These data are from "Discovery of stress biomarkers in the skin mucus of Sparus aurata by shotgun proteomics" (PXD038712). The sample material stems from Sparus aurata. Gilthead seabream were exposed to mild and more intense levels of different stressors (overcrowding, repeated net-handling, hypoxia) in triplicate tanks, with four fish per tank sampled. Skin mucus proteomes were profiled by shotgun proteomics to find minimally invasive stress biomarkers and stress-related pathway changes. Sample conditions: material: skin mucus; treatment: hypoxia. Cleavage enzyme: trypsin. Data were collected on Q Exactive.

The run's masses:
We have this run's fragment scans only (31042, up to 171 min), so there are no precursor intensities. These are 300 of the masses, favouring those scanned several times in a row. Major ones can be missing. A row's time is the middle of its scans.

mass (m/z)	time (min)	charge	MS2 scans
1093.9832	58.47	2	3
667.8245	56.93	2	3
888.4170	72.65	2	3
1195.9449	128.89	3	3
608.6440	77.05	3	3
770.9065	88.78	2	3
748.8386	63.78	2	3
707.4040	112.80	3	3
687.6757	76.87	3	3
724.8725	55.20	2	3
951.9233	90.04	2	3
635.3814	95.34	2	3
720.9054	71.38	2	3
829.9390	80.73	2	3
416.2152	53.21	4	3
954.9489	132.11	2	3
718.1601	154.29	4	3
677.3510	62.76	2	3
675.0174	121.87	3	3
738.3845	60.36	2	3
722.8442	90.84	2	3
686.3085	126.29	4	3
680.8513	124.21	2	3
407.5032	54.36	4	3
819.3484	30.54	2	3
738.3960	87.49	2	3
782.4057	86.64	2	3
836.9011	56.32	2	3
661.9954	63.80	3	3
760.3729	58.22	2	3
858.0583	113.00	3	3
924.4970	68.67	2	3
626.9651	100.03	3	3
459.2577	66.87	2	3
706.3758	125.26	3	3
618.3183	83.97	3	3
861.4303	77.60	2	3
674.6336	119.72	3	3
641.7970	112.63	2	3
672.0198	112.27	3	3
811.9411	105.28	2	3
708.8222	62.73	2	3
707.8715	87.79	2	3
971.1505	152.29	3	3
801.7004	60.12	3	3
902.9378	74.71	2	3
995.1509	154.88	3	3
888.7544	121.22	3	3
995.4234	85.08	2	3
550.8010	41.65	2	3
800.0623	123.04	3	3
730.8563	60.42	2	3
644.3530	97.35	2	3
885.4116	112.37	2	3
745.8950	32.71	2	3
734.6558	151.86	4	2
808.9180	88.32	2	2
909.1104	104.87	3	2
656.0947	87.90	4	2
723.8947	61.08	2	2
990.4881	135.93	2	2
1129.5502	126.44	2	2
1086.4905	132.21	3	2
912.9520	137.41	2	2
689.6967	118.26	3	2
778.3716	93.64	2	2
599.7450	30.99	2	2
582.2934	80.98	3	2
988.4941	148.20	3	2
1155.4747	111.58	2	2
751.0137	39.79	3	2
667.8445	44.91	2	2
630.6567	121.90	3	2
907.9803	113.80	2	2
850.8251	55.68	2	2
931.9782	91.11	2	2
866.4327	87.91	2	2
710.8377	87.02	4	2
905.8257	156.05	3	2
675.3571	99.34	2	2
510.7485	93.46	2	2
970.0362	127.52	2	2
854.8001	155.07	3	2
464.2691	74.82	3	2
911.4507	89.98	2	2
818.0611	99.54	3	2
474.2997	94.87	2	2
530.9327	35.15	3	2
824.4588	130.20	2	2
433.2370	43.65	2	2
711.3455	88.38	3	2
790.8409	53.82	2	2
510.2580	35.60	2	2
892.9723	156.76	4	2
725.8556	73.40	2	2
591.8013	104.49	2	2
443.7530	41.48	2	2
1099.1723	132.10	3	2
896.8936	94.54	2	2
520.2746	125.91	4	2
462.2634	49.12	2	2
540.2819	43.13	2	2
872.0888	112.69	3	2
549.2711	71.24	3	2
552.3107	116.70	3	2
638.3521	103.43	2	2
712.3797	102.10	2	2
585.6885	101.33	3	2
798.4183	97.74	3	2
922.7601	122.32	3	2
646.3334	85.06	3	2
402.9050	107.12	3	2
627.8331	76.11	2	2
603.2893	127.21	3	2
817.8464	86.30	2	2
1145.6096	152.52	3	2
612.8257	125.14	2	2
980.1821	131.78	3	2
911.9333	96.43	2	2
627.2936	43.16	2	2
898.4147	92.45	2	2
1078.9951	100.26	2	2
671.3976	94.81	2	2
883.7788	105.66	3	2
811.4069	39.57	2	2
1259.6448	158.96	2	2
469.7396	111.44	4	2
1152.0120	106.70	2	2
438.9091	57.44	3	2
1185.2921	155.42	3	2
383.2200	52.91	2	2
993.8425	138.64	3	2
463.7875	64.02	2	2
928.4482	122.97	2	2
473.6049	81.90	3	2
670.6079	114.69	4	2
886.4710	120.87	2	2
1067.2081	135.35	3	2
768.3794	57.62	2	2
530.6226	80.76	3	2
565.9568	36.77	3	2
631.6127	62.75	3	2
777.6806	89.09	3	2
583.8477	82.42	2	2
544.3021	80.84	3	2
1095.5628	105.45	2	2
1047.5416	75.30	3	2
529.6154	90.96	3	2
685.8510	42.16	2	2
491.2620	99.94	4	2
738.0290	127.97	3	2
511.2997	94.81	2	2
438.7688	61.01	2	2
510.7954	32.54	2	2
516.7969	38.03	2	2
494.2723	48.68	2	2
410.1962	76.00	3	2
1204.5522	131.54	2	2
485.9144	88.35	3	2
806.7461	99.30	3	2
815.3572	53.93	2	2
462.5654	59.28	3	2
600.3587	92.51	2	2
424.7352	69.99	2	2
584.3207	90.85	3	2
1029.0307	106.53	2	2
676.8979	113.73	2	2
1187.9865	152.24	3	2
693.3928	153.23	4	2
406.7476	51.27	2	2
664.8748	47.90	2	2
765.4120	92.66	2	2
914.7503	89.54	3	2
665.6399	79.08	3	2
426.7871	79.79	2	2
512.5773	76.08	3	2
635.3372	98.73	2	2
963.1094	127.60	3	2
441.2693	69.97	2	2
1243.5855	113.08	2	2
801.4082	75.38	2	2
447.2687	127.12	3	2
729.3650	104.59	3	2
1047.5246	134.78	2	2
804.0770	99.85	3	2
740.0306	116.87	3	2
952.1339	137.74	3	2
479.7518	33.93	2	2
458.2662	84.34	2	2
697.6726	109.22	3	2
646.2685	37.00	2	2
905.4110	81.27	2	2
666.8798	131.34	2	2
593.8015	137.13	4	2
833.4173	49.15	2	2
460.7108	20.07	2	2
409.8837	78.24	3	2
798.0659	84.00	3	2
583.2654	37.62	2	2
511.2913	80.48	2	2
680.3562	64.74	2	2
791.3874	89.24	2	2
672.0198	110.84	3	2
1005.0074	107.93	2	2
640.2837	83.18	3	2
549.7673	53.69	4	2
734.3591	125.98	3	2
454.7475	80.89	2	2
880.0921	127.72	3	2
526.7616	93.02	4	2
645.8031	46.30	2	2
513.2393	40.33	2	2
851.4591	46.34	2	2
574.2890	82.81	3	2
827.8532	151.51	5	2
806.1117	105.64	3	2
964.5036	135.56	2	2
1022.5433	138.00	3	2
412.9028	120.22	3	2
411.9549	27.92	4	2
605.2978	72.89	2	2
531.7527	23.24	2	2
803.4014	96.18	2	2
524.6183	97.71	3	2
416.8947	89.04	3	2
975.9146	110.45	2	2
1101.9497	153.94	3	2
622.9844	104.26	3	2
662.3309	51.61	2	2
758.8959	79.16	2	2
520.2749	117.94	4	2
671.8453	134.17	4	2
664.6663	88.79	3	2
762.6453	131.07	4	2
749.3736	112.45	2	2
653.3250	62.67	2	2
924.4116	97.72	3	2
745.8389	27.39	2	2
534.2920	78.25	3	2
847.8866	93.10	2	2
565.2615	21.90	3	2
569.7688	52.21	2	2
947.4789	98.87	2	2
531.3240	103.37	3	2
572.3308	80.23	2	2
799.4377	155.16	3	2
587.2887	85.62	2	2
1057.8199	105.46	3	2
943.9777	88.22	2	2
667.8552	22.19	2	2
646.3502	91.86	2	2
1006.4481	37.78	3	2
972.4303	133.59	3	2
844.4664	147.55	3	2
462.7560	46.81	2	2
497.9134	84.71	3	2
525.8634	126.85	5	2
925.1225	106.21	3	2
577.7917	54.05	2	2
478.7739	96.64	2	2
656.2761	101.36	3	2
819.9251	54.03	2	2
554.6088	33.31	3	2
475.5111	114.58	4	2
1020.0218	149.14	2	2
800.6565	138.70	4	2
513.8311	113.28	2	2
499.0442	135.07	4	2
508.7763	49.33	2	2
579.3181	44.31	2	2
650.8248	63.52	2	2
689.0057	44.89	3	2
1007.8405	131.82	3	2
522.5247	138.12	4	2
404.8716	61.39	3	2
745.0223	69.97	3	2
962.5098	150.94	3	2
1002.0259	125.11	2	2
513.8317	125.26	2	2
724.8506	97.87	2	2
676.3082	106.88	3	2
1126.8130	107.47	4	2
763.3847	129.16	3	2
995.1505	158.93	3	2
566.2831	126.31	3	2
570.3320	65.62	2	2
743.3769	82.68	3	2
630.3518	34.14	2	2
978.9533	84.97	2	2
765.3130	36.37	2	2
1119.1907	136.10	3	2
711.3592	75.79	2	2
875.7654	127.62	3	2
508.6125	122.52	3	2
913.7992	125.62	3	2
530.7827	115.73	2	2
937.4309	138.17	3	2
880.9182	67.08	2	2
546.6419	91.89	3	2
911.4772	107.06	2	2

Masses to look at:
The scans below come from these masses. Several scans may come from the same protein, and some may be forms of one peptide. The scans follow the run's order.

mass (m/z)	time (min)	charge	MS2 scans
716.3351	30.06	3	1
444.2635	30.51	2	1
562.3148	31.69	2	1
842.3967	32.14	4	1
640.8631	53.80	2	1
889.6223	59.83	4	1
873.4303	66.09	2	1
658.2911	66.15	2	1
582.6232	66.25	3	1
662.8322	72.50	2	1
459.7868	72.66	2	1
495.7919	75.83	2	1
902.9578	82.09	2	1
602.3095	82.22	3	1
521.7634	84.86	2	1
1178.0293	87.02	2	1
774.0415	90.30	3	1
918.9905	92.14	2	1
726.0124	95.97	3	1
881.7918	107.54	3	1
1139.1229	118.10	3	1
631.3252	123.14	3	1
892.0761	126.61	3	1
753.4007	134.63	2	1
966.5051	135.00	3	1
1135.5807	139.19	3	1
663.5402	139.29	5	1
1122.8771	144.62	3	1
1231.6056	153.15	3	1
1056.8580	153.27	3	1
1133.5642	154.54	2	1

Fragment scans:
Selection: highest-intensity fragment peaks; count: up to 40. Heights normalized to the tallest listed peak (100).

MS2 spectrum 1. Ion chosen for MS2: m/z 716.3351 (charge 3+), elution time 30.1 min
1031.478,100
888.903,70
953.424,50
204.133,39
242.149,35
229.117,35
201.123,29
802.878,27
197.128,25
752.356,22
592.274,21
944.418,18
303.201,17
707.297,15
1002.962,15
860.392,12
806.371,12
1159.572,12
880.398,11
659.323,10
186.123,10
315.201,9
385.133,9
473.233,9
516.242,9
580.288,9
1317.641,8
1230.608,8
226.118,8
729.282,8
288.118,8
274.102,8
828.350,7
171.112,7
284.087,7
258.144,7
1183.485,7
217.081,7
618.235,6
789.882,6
Peak annotations:
204.133: y2
303.201: y3
592.274: y5
707.297: y6
806.371: y7
1031.478: y9
516.242: y9 2+
1159.572: y10
580.288: y10 2+
1230.608: y11
1317.641: y12
659.323: y12 2+
752.356: y14 2+
802.878: y15 2+
860.392: y16 2+
888.903: y17 2+
953.424: y18 2+
1002.962: y19 2+
242.149: b3
186.123: y2-H2O
880.398: y17-NH3 2+
944.418: y18-H2O 2+
171.112: internal AV
201.123: internal VE-CO
217.081: internal DT
226.118: internal PQ
229.117: internal VE
274.102: internal GDT
288.118: internal TGE
729.282: internal PQVDC[+57.0215]E
Peptide matches:
  AAVEGDTGESAKPQVDC[+57.0215]EVGK	99%

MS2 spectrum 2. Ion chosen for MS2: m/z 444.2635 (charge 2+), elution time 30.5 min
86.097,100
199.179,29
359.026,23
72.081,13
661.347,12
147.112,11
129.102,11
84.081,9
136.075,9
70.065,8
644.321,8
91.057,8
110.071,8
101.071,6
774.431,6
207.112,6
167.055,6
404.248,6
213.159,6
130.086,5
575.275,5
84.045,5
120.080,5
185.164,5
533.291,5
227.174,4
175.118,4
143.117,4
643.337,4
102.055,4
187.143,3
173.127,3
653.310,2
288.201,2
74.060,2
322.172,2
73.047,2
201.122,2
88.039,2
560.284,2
Peak annotations:
147.112: y1
404.248: y4
533.291: y5
661.347: y6
774.431: y7
227.174: b2
129.102: y1-H2O
130.086: y1-NH3
643.337: y6-H2O
644.321: y6-NH3
322.172: y6-H2O 2+
199.179: a2
84.045: immonium E-H2O
84.081: immonium K-NH3
86.097: immonium L/I
101.071: immonium Q
102.055: immonium E
Peptide matches:
  LLQESGIK	99%

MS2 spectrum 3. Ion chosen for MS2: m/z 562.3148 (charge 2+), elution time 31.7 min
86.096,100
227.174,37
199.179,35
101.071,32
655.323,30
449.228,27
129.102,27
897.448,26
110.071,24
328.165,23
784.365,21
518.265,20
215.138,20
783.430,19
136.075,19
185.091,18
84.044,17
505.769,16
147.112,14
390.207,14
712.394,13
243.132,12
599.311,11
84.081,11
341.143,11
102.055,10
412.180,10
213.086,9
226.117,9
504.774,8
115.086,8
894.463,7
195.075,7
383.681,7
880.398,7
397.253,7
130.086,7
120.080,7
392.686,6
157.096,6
Peak annotations:
390.207: y4
518.265: y5
655.323: y6
328.165: y6 2+
784.365: y7
392.686: y7 2+
897.448: y8
449.228: y8 2+
505.769: y9 2+
227.174: b2
383.681: y7-H2O 2+
199.179: a2
215.138: internal LE-CO
243.132: internal LE
84.044: immonium E-H2O
86.096: immonium L/I
101.071: immonium Q
102.055: immonium E
110.071: immonium H
Peptide matches:
  LLLEHQASGR	99%
Looks chimeric with: DPQALSDHLK, charge 2, m/z 562.29; its peaks: y1 147.112, b2 213.086, b3 341.143, y3 397.253, b4 412.180, y5 599.311, y6 712.394, y7 783.430

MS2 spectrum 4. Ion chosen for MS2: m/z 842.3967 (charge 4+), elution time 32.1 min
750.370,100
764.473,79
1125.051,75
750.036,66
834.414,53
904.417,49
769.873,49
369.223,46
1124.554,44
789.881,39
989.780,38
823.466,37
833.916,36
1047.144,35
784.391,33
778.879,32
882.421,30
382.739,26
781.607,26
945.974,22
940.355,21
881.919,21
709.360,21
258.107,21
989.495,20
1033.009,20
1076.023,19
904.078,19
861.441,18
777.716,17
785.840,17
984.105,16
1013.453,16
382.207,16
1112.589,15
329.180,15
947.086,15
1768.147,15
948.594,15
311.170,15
Peak annotations:
789.881: y15 2+
881.919: y17 2+
904.078: y26 3+
947.086: y27 3+
989.780: y29 3+
1013.453: y30 3+
1047.144: y31 3+
329.180: b3
311.170: b3-H2O
382.207: b4-H2O
882.421: y17 2+ isotope
904.417: y26 3+ isotope
Peptide matches:
  LNTAGAESTSDRQDASPSPASSSSAAHQTEHLR	60%

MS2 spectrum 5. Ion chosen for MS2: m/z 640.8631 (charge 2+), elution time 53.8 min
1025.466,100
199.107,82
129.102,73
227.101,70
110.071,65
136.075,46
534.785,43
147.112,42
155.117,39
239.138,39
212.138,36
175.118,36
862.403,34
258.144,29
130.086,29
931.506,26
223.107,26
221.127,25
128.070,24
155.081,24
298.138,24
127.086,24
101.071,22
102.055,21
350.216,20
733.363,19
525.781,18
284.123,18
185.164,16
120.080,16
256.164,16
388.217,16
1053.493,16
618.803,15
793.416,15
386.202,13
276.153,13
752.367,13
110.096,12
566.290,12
Peak annotations:
147.112: y1
276.153: y2
931.506: y9
534.785: y10 2+
350.216: b3
793.416: b8
129.102: y1-H2O
130.086: y1-NH3
258.144: y2-H2O
525.781: y10-H2O 2+
185.164: a2
102.055: immonium E
110.071: immonium H
Peptide matches:
  VLHSGELGIVEK	90%

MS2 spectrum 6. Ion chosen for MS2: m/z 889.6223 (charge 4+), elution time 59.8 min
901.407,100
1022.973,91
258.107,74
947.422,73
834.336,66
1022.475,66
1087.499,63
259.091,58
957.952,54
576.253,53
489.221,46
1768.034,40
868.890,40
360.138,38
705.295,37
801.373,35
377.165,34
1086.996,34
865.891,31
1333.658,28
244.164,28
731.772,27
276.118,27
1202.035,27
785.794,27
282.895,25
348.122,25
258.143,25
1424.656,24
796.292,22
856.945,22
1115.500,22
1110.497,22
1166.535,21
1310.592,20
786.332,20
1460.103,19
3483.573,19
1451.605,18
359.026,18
Peak annotations:
276.118: y2
377.165: y3
801.373: b13 2+
865.891: b14 2+
901.407: b15 2+
957.952: b16 2+
1022.475: b17 2+
1086.996: b18 2+
1115.500: b19 2+
1460.103: b26 2+
258.107: y2-H2O
259.091: y2-NH3
360.138: y3-NH3
1451.605: b26-NH3 2+
258.143: internal EK
348.122: internal ESM
1022.973: b17 2+ isotope
1087.499: b18 2+ isotope
Peptide matches:
  AYEKPPERKEEEDEALEEGGDGEDESMETQE	90%

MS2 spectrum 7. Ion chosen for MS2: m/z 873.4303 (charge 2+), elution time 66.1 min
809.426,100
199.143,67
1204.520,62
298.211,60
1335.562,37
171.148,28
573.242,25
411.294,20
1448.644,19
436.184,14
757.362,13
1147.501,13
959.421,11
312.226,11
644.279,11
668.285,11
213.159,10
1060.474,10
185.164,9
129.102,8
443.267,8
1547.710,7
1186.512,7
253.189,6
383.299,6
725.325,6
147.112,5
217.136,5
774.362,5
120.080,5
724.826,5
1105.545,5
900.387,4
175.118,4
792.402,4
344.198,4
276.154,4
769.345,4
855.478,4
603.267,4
Peak annotations:
147.112: y1
276.154: y2
436.184: y3
573.242: y4
644.279: y5
757.362: y6
959.421: y8
1060.474: y9
1147.501: y10
1204.520: y11
1335.562: y12
668.285: y12 2+
1448.644: y13
724.826: y13 2+
1547.710: y14
774.362: y14 2+
199.143: b2
298.211: b3
411.294: b4
129.102: y1-H2O
1186.512: y11-H2O
171.148: a2
383.299: a4
185.164: internal VL-CO
213.159: internal VL
312.226: internal VVL
344.198: internal VLM
443.267: internal VVLM
725.325: y13 2+ isotope
Peptide matches:
  VVVLMGSTSDLAHC[+57.0215]EK	99%

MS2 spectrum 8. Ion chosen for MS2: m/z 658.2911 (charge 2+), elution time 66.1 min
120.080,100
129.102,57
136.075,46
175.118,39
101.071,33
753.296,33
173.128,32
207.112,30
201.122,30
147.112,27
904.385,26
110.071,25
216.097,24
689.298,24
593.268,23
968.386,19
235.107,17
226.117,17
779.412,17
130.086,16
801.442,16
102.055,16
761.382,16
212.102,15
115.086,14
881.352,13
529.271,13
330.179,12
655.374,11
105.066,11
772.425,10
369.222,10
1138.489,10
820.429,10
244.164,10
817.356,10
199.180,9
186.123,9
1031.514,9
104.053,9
Peak annotations:
175.118: y1
593.268: y5
753.296: y6
881.352: y7
968.386: y8
201.122: b2
529.271: y5-CH4SO
689.298: y6-CH4SO
817.356: y7-CH4SO
904.385: y8-CH4SO
1138.489: y10-CH4SO
330.179: b3-H2O
173.128: a2
101.071: immonium Q
104.053: immonium M
120.080: immonium F
Peptide matches:
  ISFSQC[+57.0215]GDVM[+15.9949]R	99%

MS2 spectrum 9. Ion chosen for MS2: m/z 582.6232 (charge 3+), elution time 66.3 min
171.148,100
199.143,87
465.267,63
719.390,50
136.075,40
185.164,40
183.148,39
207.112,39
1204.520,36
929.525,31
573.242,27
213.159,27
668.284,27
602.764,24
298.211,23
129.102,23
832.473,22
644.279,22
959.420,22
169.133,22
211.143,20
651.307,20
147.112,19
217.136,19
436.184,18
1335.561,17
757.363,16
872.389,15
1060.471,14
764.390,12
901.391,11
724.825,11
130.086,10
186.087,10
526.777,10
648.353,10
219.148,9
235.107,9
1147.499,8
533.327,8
The same neutral mass as scan 7, in a different charge state and at about the same time. Recurring here: that scan's y6, y8, y9, y10, y11, y12, y12 2+ and y13 2+.
Peak annotations:
147.112: y1
436.184: y3
573.242: y4
644.279: y5
757.363: y6
872.389: y7
959.420: y8
1060.471: y9
1147.499: y10
1204.520: y11
602.764: y11 2+
1335.561: y12
668.284: y12 2+
724.825: y13 2+
199.143: b2
298.211: b3
129.102: y1-H2O
130.086: y1-NH3
171.148: a2
185.164: internal VL-CO
213.159: internal VL
Peptide matches:
  VVVLMGSTSDLAHC[+57.0215]EK	99%

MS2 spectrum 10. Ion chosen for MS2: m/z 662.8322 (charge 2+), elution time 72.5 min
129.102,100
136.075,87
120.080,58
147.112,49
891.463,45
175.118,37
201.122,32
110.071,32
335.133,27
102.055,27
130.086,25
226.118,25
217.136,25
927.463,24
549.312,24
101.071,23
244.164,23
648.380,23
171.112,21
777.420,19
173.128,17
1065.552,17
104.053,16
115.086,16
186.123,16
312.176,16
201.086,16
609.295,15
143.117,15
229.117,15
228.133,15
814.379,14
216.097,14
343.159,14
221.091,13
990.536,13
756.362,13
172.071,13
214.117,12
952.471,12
Peak annotations:
175.118: y1
549.312: y4
648.380: y5
777.420: y6
891.463: y7
990.536: y8
221.091: b2
335.133: b3
343.159: internal VNE
102.055: immonium E
120.080: immonium F
136.075: immonium Y
Peptide matches:
  YGNVNEVFINR	90%

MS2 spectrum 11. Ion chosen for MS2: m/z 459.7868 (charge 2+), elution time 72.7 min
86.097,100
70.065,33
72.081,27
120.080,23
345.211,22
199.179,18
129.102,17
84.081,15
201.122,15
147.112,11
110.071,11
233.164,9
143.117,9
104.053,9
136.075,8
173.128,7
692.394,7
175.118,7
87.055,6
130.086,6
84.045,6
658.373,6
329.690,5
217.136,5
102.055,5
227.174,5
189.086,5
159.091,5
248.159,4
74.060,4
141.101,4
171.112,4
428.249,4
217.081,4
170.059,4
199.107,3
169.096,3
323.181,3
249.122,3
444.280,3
Peak annotations:
147.112: y1
248.159: y2
345.211: y3
444.280: y4
692.394: y6
227.174: b2
129.102: y1-H2O
130.086: y1-NH3
199.179: a2
171.112: internal PT-CO
199.107: internal PT
249.122: internal TF
70.065: immonium P
72.081: immonium V
74.060: immonium T
84.081: immonium K-NH3
86.097: immonium L/I
120.080: immonium F
Peptide matches:
  ILTFVPTK	99%

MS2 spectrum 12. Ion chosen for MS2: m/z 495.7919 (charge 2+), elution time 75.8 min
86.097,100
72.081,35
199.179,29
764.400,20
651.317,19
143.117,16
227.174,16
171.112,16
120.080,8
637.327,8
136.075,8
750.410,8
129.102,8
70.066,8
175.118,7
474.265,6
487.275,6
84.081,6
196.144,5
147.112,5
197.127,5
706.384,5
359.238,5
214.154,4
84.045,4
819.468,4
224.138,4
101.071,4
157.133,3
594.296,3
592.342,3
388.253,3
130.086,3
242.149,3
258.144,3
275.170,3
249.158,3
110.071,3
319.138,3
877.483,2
Peak annotations:
175.118: y1
594.296: y5
651.317: y6
764.400: y7
877.483: y8
227.174: b2
199.179: a2
487.275: precursor-NH3 2+
143.117: internal LG-CO
171.112: internal LG
84.045: immonium Q-NH3
86.097: immonium L/I
101.071: immonium Q
120.080: immonium F
Peptide matches:
  ILLGGFQSR	90%

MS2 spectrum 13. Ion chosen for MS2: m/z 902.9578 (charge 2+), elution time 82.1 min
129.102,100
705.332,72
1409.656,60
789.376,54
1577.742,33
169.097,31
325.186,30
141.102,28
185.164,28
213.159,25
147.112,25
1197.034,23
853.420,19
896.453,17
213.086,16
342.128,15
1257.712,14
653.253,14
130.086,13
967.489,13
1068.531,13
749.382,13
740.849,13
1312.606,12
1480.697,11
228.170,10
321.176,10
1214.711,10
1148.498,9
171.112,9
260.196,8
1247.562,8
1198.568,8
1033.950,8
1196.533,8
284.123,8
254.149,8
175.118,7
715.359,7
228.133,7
Peak annotations:
147.112: y1
260.196: y2
749.382: y6
896.453: y7
967.489: y8
1068.531: y9
1312.606: y11
1409.656: y12
705.332: y12 2+
1480.697: y13
740.849: y13 2+
1577.742: y14
789.376: y14 2+
853.420: y15 2+
228.170: b2
129.102: y1-H2O
130.086: y1-NH3
141.102: internal PA-CO
169.097: internal PA
213.086: internal PD
284.123: internal APD
342.128: internal PDE
Peptide matches:
  VKPAPDETAFSEC[+57.0215]LLK	99%

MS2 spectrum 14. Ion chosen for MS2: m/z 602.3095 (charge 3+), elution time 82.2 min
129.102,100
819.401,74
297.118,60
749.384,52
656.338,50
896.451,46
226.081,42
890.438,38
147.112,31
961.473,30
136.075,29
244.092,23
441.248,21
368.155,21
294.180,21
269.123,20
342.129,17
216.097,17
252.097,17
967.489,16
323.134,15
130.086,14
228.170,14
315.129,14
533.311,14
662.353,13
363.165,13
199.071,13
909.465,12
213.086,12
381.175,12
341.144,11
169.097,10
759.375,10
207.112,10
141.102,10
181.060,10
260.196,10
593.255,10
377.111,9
The same neutral mass as scan 13, in a different charge state and at about the same time. The peaks in common include scan 13's b2, y1, y2, y6, y7 and y8.
Peak annotations:
147.112: y1
260.196: y2
533.311: y4
662.353: y5
749.384: y6
896.451: y7
967.489: y8
228.170: b2
909.465: b9
129.102: y1-H2O
130.086: y1-NH3
342.129: internal PDE
377.111: internal SEC[+57.0215]
381.175: internal PAPD
Peptide matches:
  VKPAPDETAFSEC[+57.0215]LLK	99%

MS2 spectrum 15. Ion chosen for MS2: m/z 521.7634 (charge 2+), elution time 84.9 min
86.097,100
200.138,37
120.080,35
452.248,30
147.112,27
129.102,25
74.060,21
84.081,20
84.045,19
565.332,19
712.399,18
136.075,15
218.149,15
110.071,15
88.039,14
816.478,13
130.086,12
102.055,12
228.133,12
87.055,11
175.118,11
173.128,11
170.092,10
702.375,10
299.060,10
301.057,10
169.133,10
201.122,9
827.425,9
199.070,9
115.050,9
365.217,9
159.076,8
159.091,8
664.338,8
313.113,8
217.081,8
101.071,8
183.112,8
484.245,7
Peak annotations:
147.112: y1
218.149: y2
365.217: y3
452.248: y4
565.332: y5
712.399: y6
827.425: y7
115.050: b2
129.102: y1-H2O
130.086: y1-NH3
200.138: y2-H2O
201.122: y2-NH3
484.245: y9-H2O 2+
313.113: b4-H2O
87.055: a2
159.076: internal GT
199.070: internal TD-H2O
217.081: internal TD
74.060: immonium T
84.081: immonium K-NH3
86.097: immonium L/I
88.039: immonium D
120.080: immonium F
Peptide matches:
  GGTDFISFAK	99%

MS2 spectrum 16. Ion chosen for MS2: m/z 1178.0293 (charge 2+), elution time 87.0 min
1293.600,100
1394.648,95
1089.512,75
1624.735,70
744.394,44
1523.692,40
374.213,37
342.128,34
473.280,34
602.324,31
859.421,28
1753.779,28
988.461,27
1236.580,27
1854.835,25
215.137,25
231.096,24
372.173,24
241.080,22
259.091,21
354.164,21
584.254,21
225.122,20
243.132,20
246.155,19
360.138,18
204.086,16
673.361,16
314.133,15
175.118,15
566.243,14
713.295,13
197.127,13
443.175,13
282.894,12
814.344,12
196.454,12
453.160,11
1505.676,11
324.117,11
Peak annotations:
175.118: y1
246.155: y2
374.213: y3
473.280: y4
602.324: y5
673.361: y6
744.394: y7
859.421: y8
988.461: y9
1089.512: y10
1236.580: y11
1293.600: y12
1394.648: y13
1523.692: y14
1624.735: y15
1753.779: y16
1854.835: y17
243.132: b2
372.173: b3
1505.676: y14-H2O
225.122: b2-H2O
354.164: b3-H2O
584.254: b5-H2O
713.295: b6-H2O
814.344: b7-H2O
215.137: a2
231.096: internal ET
241.080: internal EE-H2O
259.091: internal EE
342.128: internal EET-H2O
360.138: internal EET
Peptide matches:
  ELEETETETGFTEDAAEVQAR	99%

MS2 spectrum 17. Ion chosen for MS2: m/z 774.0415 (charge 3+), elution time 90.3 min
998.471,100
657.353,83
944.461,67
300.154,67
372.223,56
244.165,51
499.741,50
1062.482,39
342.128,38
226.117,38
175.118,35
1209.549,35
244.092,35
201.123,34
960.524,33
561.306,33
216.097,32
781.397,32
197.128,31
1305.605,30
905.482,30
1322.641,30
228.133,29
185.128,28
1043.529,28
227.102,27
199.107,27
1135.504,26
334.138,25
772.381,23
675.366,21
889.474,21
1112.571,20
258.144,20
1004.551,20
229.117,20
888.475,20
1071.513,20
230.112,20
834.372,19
Peak annotations:
372.223: y3
657.353: y6
772.381: y7
998.471: y9
499.741: y9 2+
244.092: b2
834.372: b7
1062.482: b9
1209.549: b10
1322.641: b11
258.144: y2-NH3
228.133: y4-H2O 2+
1305.605: b11-NH3
216.097: a2
199.107: internal TP
201.123: internal VE-CO
226.117: internal PQ
227.102: internal PE
229.117: internal VE
342.128: internal PED
Peptide matches:
  NEENPHIVEFLPEDPSTPQK	90%

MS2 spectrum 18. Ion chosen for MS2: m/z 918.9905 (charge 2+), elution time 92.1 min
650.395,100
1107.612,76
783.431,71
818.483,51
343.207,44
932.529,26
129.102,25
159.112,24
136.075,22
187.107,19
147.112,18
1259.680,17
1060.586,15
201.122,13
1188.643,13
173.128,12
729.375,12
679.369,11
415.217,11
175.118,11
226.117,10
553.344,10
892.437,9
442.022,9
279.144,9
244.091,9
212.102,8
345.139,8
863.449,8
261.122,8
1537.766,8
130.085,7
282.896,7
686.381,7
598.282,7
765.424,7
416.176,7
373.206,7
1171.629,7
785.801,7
Peak annotations:
175.118: y1
343.207: y3
553.344: y5
650.395: y6
818.483: y8
932.529: y9
1060.586: y10
1188.643: y11
1259.680: y12
1537.766: y14
187.107: b2
415.217: b4
159.112: a2
212.102: internal NP
136.075: immonium Y
Peptide matches:
  SVLDYAQQNPAPPIPAR	90%

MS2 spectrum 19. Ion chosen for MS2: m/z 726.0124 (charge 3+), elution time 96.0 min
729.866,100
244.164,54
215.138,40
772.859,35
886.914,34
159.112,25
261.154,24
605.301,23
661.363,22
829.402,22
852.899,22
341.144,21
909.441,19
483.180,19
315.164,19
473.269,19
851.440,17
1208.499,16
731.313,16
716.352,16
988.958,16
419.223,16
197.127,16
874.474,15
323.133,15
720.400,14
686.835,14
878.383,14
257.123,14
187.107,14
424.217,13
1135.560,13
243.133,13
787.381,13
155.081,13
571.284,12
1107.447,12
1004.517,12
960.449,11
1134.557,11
Peak annotations:
729.866: y13 2+
787.381: y14 2+
852.899: y15 2+
909.441: y16 2+
341.144: b3-H2O
Peptide matches:
  ETQLMDPSLRPEDAAAFER	60%
Looks chimeric with: SVQMEGLVWGQSK, charge 2, m/z 724.86; its peaks: b2 187.107, b3 315.164, y4 419.223, y5 605.301, y8 874.474, y10 1134.557

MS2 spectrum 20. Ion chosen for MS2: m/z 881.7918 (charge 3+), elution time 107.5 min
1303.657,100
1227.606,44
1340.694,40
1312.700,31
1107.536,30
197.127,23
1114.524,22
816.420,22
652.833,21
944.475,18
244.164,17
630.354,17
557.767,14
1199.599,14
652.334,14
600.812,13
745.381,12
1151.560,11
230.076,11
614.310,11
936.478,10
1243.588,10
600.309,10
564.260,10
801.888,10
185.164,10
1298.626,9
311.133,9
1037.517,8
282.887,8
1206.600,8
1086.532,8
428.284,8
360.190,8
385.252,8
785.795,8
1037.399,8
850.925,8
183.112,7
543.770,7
Peak annotations:
385.252: y3
630.354: y6
745.381: y7
816.420: y8
944.475: y9
1107.536: y10
1206.600: y11
1303.657: y12
652.334: y12 2+
1114.524: b10
557.767: b10 2+
1227.606: b11
614.310: b11 2+
1340.694: b12
1086.532: a10
1312.700: a12
197.127: internal PV
360.190: internal PVY
652.833: y12 2+ isotope
Peptide matches:
  LEQRPNSMTGLIPVYQADSSAPIR	90%

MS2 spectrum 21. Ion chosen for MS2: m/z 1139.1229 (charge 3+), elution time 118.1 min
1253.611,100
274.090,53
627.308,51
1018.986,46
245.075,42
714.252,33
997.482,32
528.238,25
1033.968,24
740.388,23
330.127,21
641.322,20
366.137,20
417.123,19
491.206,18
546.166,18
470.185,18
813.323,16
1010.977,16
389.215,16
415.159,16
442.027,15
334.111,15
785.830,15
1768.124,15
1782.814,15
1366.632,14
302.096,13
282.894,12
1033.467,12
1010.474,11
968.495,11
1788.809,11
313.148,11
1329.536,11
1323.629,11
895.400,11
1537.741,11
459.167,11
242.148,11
Peak annotations:
528.238: y4
641.322: y5
740.388: y6
968.495: y8
1253.611: y11
627.308: y11 2+
1782.814: y16
1033.467: y19 2+
330.127: b3
459.167: b4
302.096: internal DEG
415.159: internal PGME
417.123: internal DEGD
470.185: internal PADAD
1033.968: y19 2+ isotope
Peptide matches:
  DVDEGDEDDDDEPADADEDVPGMEVVLHEDK with an M+1 precursor	90%

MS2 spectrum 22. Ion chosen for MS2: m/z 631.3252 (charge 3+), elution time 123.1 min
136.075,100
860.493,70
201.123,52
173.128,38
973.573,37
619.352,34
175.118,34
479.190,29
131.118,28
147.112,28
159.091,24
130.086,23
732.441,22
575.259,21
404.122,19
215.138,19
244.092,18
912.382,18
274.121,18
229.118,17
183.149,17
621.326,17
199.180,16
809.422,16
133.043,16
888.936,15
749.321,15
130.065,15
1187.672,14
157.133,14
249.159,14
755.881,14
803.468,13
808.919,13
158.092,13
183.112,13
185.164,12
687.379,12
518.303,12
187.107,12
Peak annotations: -
Peptide matches: none found

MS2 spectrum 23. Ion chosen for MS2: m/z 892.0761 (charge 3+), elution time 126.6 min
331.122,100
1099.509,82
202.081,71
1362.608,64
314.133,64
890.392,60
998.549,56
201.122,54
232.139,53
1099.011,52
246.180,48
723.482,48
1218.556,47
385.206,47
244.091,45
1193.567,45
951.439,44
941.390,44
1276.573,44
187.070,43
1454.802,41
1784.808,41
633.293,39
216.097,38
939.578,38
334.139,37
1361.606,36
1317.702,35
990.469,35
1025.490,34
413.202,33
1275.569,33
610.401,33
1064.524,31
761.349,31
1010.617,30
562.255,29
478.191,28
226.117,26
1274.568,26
Peak annotations:
246.180: y2
951.439: y8
1064.524: y9
1193.567: y10
1784.808: y15
1099.011: y19 2+
202.081: b3
331.122: b4
478.191: b5
890.392: b9
244.091: internal GGE
314.133: internal PTD
334.139: internal GEF
413.202: internal PTDV
1099.509: y19 2+ isotope
Peptide matches:
  SGGEFPTDVTFDEVELSDMKEDVK	90%
Looks chimeric with: RLLNLLSQAQTASGPMVEQASQDGR, charge 3, m/z 890.79; its peaks: y2 232.139, y5 562.255, b5 610.401, y6 633.293, b6 723.482, y7 761.349, y12 1274.568, y13 1361.606

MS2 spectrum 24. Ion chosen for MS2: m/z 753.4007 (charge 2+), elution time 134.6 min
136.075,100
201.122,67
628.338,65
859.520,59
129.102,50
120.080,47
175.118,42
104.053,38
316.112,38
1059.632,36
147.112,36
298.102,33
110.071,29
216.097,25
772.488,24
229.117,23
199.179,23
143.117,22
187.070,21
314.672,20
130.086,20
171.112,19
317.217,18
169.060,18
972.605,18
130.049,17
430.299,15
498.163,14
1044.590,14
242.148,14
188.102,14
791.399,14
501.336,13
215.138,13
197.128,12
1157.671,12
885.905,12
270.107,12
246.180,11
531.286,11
Peak annotations:
147.112: y1
246.180: y2
317.217: y3
430.299: y4
501.336: y5
772.488: y8
859.520: y9
972.605: y10
1059.632: y11
187.070: b2
316.112: b3
129.102: y1-H2O
130.086: y1-NH3
169.060: b2-H2O
298.102: b3-H2O
104.053: immonium M
Peptide matches:
  EGEMSLSSALALAVK	99%

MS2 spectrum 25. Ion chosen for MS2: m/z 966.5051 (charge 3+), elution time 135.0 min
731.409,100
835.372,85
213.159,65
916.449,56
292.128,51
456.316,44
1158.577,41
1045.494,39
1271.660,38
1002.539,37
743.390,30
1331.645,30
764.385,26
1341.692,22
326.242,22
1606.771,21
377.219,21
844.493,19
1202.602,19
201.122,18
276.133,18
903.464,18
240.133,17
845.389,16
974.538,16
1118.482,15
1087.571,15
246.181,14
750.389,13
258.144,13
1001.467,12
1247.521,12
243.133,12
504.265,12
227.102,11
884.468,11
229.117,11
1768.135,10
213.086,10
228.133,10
Peak annotations:
246.181: y2
456.316: y4
916.449: y8
1045.494: y9
1158.577: y10
1271.660: y11
292.128: b2
903.464: b7
1002.539: b8
1341.692: b12
764.385: b13 2+
377.219: a3
974.538: a8
326.242: internal VLI
Peptide matches:
  YQIEVNRVPAGNWVLIEGC[+57.0215]DQPIVK	90%

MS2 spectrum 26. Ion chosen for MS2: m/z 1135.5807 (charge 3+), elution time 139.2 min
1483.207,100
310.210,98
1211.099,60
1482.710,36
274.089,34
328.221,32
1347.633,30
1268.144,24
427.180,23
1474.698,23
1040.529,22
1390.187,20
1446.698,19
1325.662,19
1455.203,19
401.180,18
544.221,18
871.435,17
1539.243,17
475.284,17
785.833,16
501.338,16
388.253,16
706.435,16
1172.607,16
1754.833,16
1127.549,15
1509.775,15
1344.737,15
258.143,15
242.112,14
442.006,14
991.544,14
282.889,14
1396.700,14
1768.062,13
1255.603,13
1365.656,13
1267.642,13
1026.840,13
Peak annotations:
388.253: y3
501.338: y4
1040.529: y9
1396.700: y12
1509.775: y13
1211.099: y21 2+
1267.642: y22 2+
1482.710: y26 2+
1539.243: y27 2+
328.221: b3
871.435: b8
258.143: y2-NH3
310.210: b3-H2O
427.180: internal PAEE
1268.144: y22 2+ isotope
1483.207: y26 2+ isotope
Peptide matches:
  ITIIGEEDLPAEEIKEDLIENGHSEEILQK	90%

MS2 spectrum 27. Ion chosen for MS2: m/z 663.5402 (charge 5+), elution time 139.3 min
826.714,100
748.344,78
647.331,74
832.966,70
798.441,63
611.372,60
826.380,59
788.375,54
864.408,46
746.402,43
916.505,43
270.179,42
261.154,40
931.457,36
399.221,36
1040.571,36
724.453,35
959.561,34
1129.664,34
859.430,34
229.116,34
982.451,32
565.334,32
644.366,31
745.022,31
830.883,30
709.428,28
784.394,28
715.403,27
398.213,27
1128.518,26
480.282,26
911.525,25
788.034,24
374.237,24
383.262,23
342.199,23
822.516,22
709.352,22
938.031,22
Peak annotations:
261.154: y2
398.213: y3
784.394: y7
931.457: y8
748.344: y13 2+
745.022: y19 3+
788.034: y20 3+
826.380: y21 3+
270.179: b3
383.262: b4
611.372: b6
724.453: b7
342.199: internal ILD
399.221: internal GILD
788.375: y20 3+ isotope
826.714: y21 3+ isotope
Peptide matches:
  LVGILDILDEENRLPQPSDQHFADTVHNK	90%

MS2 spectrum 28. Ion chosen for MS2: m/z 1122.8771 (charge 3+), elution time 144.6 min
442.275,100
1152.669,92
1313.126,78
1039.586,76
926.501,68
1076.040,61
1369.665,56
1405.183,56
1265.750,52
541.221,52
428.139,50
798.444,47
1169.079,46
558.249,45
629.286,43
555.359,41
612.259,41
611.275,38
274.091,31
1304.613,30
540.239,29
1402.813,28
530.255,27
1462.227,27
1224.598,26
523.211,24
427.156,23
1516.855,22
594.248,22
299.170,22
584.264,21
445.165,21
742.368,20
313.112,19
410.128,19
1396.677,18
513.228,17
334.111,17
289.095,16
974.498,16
Peak annotations: -
Peptide matches: unassigned

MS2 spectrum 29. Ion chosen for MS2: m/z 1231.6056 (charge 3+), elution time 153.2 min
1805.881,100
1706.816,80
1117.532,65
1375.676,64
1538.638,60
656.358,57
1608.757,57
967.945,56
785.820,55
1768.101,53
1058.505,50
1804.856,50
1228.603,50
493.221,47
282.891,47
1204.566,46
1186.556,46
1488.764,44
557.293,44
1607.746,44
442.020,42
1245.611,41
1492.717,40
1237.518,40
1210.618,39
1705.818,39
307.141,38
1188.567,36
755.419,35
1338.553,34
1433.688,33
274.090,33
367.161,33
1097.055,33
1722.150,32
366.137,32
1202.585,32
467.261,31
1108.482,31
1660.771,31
Peak annotations:
307.141: y2
493.221: y3
1058.505: y8
1228.603: y10
1375.676: y11
1488.764: y12
1117.532: b11
1204.566: b12
1186.556: b12-H2O
Peptide matches:
  MPSGLGC[+57.0215]STILSPEASAQFAAQIFGLTDHLVWC[+57.0215]K	60%

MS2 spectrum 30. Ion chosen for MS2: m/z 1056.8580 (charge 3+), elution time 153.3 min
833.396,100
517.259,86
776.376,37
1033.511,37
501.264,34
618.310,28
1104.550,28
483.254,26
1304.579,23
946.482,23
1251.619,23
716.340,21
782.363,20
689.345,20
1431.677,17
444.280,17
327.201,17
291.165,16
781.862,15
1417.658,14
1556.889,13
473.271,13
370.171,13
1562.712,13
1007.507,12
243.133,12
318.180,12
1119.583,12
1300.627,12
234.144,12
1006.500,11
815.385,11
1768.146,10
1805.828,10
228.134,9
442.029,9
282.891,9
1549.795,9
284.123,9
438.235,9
Peak annotations:
234.144: y2
291.165: y3
517.259: y5
618.310: y6
689.345: y7
776.376: y8
833.396: y9
946.482: y10
1033.511: y11
1104.550: y12
1251.619: y13
501.264: b6
1300.627: b14
1431.677: b15
1562.712: b16
815.385: y9-H2O
370.171: b5-H2O
483.254: b6-H2O
473.271: a6
243.133: internal LE
284.123: internal PEG
Peptide matches:
  SVGSGLPLSESGTQMMLEIFASIGSATPEGSK	90%

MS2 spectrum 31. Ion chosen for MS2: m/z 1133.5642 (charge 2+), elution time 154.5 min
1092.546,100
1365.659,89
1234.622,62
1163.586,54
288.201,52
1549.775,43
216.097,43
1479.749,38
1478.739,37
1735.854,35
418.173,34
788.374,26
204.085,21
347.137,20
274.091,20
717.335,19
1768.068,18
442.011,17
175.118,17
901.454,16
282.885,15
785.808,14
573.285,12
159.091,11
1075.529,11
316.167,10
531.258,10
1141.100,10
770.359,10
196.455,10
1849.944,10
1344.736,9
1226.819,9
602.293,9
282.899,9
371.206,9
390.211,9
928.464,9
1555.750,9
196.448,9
Peak annotations:
175.118: y1
288.201: y2
1092.546: y9
1163.586: y10
1234.622: y11
1365.659: y12
1478.739: y13
1549.775: y14
1735.854: y15
216.097: b2
347.137: b3
418.173: b4
531.258: b5
717.335: b6
788.374: b7
901.454: b8
1075.529: y9-NH3
573.285: y10-H2O 2+
770.359: b7-H2O
316.167: internal MAL
371.206: internal ALW
159.091: immonium W
1479.749: y13 isotope
Peptide matches:
  SQMALWAIMAAPLFMSNDLR	99%

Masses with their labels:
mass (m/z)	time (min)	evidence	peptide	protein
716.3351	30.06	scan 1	AAVEGDTGESAKPQVDC[+57.0215]EVGK	PDCD11
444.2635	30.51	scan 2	LLQESGIK	PAICS
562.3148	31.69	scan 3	LLLEHQASGR	PAICS
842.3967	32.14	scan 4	LNTAGAESTSDRQDASPSPASSSSAAHQTEHLR (uncertain)	CUL7, if the peptide is right
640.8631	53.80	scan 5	VLHSGELGIVEK	BPNT1
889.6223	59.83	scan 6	AYEKPPERKEEEDEALEEGGDGEDESMETQE	ILF2
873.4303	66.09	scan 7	VVVLMGSTSDLAHC[+57.0215]EK	PAICS
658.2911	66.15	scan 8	ISFSQC[+57.0215]GDVM[+15.9949]R	EF-hand domain-containing protein (A0A671X1Q3)
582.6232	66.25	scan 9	VVVLMGSTSDLAHC[+57.0215]EK	PAICS
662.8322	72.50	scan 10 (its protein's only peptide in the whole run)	YGNVNEVFINR	pspc1 (rests on one peptide)
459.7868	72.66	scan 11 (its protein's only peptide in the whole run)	ILTFVPTK	FBXO22 (rests on one peptide)
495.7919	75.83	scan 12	ILLGGFQSR	CDC5L
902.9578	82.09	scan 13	VKPAPDETAFSEC[+57.0215]LLK	ILF2
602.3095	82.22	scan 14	VKPAPDETAFSEC[+57.0215]LLK	ILF2
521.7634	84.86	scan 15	GGTDFISFAK	dnase2
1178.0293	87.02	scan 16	ELEETETETGFTEDAAEVQAR	CDC5L
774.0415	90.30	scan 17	NEENPHIVEFLPEDPSTPQK	CUL7
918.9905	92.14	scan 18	SVLDYAQQNPAPPIPAR	MYO6
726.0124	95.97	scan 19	ETQLMDPSLRPEDAAAFER (uncertain)	PDCD11, if the peptide is right
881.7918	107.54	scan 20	LEQRPNSMTGLIPVYQADSSAPIR	SCRIB
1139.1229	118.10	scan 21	DVDEGDEDDDDEPADADEDVPGMEVVLHEDK with an M+1 precursor	EFTUD2
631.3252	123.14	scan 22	unknown	-
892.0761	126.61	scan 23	SGGEFPTDVTFDEVELSDMKEDVK	CUL7
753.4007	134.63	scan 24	EGEMSLSSALALAVK	PSMA4
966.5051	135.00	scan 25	YQIEVNRVPAGNWVLIEGC[+57.0215]DQPIVK	EFTUD2
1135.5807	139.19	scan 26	ITIIGEEDLPAEEIKEDLIENGHSEEILQK	BPNT1
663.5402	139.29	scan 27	LVGILDILDEENRLPQPSDQHFADTVHNK	MYO6
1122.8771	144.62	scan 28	unknown	-
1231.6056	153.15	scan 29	MPSGLGC[+57.0215]STILSPEASAQFAAQIFGLTDHLVWC[+57.0215]K (uncertain)	PAICS, if the peptide is right
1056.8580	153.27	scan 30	SVGSGLPLSESGTQMMLEIFASIGSATPEGSK	CUL7
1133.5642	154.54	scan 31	SQMALWAIMAAPLFMSNDLR	NAGA

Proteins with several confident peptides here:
- Scans 2, 3, 7 and 9: 3 peptides of PurE domain-containing protein (PAICS, A0A671TYT7). These scans cover residues 681-688 and 872-897 of its 1039 residues. Scan 29 may belong here too.
- Scans 5 and 26: 2 peptides of 3'(2'),5'-bisphosphate nucleotidase 1 (BPNT1, A0A671XM87). These scans cover residues 29-40 and 69-98 of its 337 residues.
- Scans 6, 13 and 14: 2 peptides of Interleukin enhancer binding factor 2 (ILF2, A0A671WIW4). These scans cover residues 44-59 and 357-387 of its 387 residues.
- Scans 12 and 16: 2 peptides of Cell division cycle 5-like protein (CDC5L, A0A671VPG4). These scans cover residues 505-525 and 726-734 of its 812 residues.
- Scans 17, 23 and 30: 3 peptides of Cullin 7 (CUL7, A0A671YEL9). These scans cover residues 180-203, 931-962 and 2051-2070 of its 2654 residues. Scan 4 may belong here too.
- Scans 18 and 27: 2 peptides of Unconventional myosin-VI (MYO6, A0A671USU8). These scans cover residues 522-550 and 1125-1141 of its 1268 residues.
- Scans 21 and 25: 2 peptides of 116 kDa U5 small nuclear ribonucleoprotein component (EFTUD2, A0A671W2B2). These scans cover residues 32-62 and 536-560 of its 971 residues.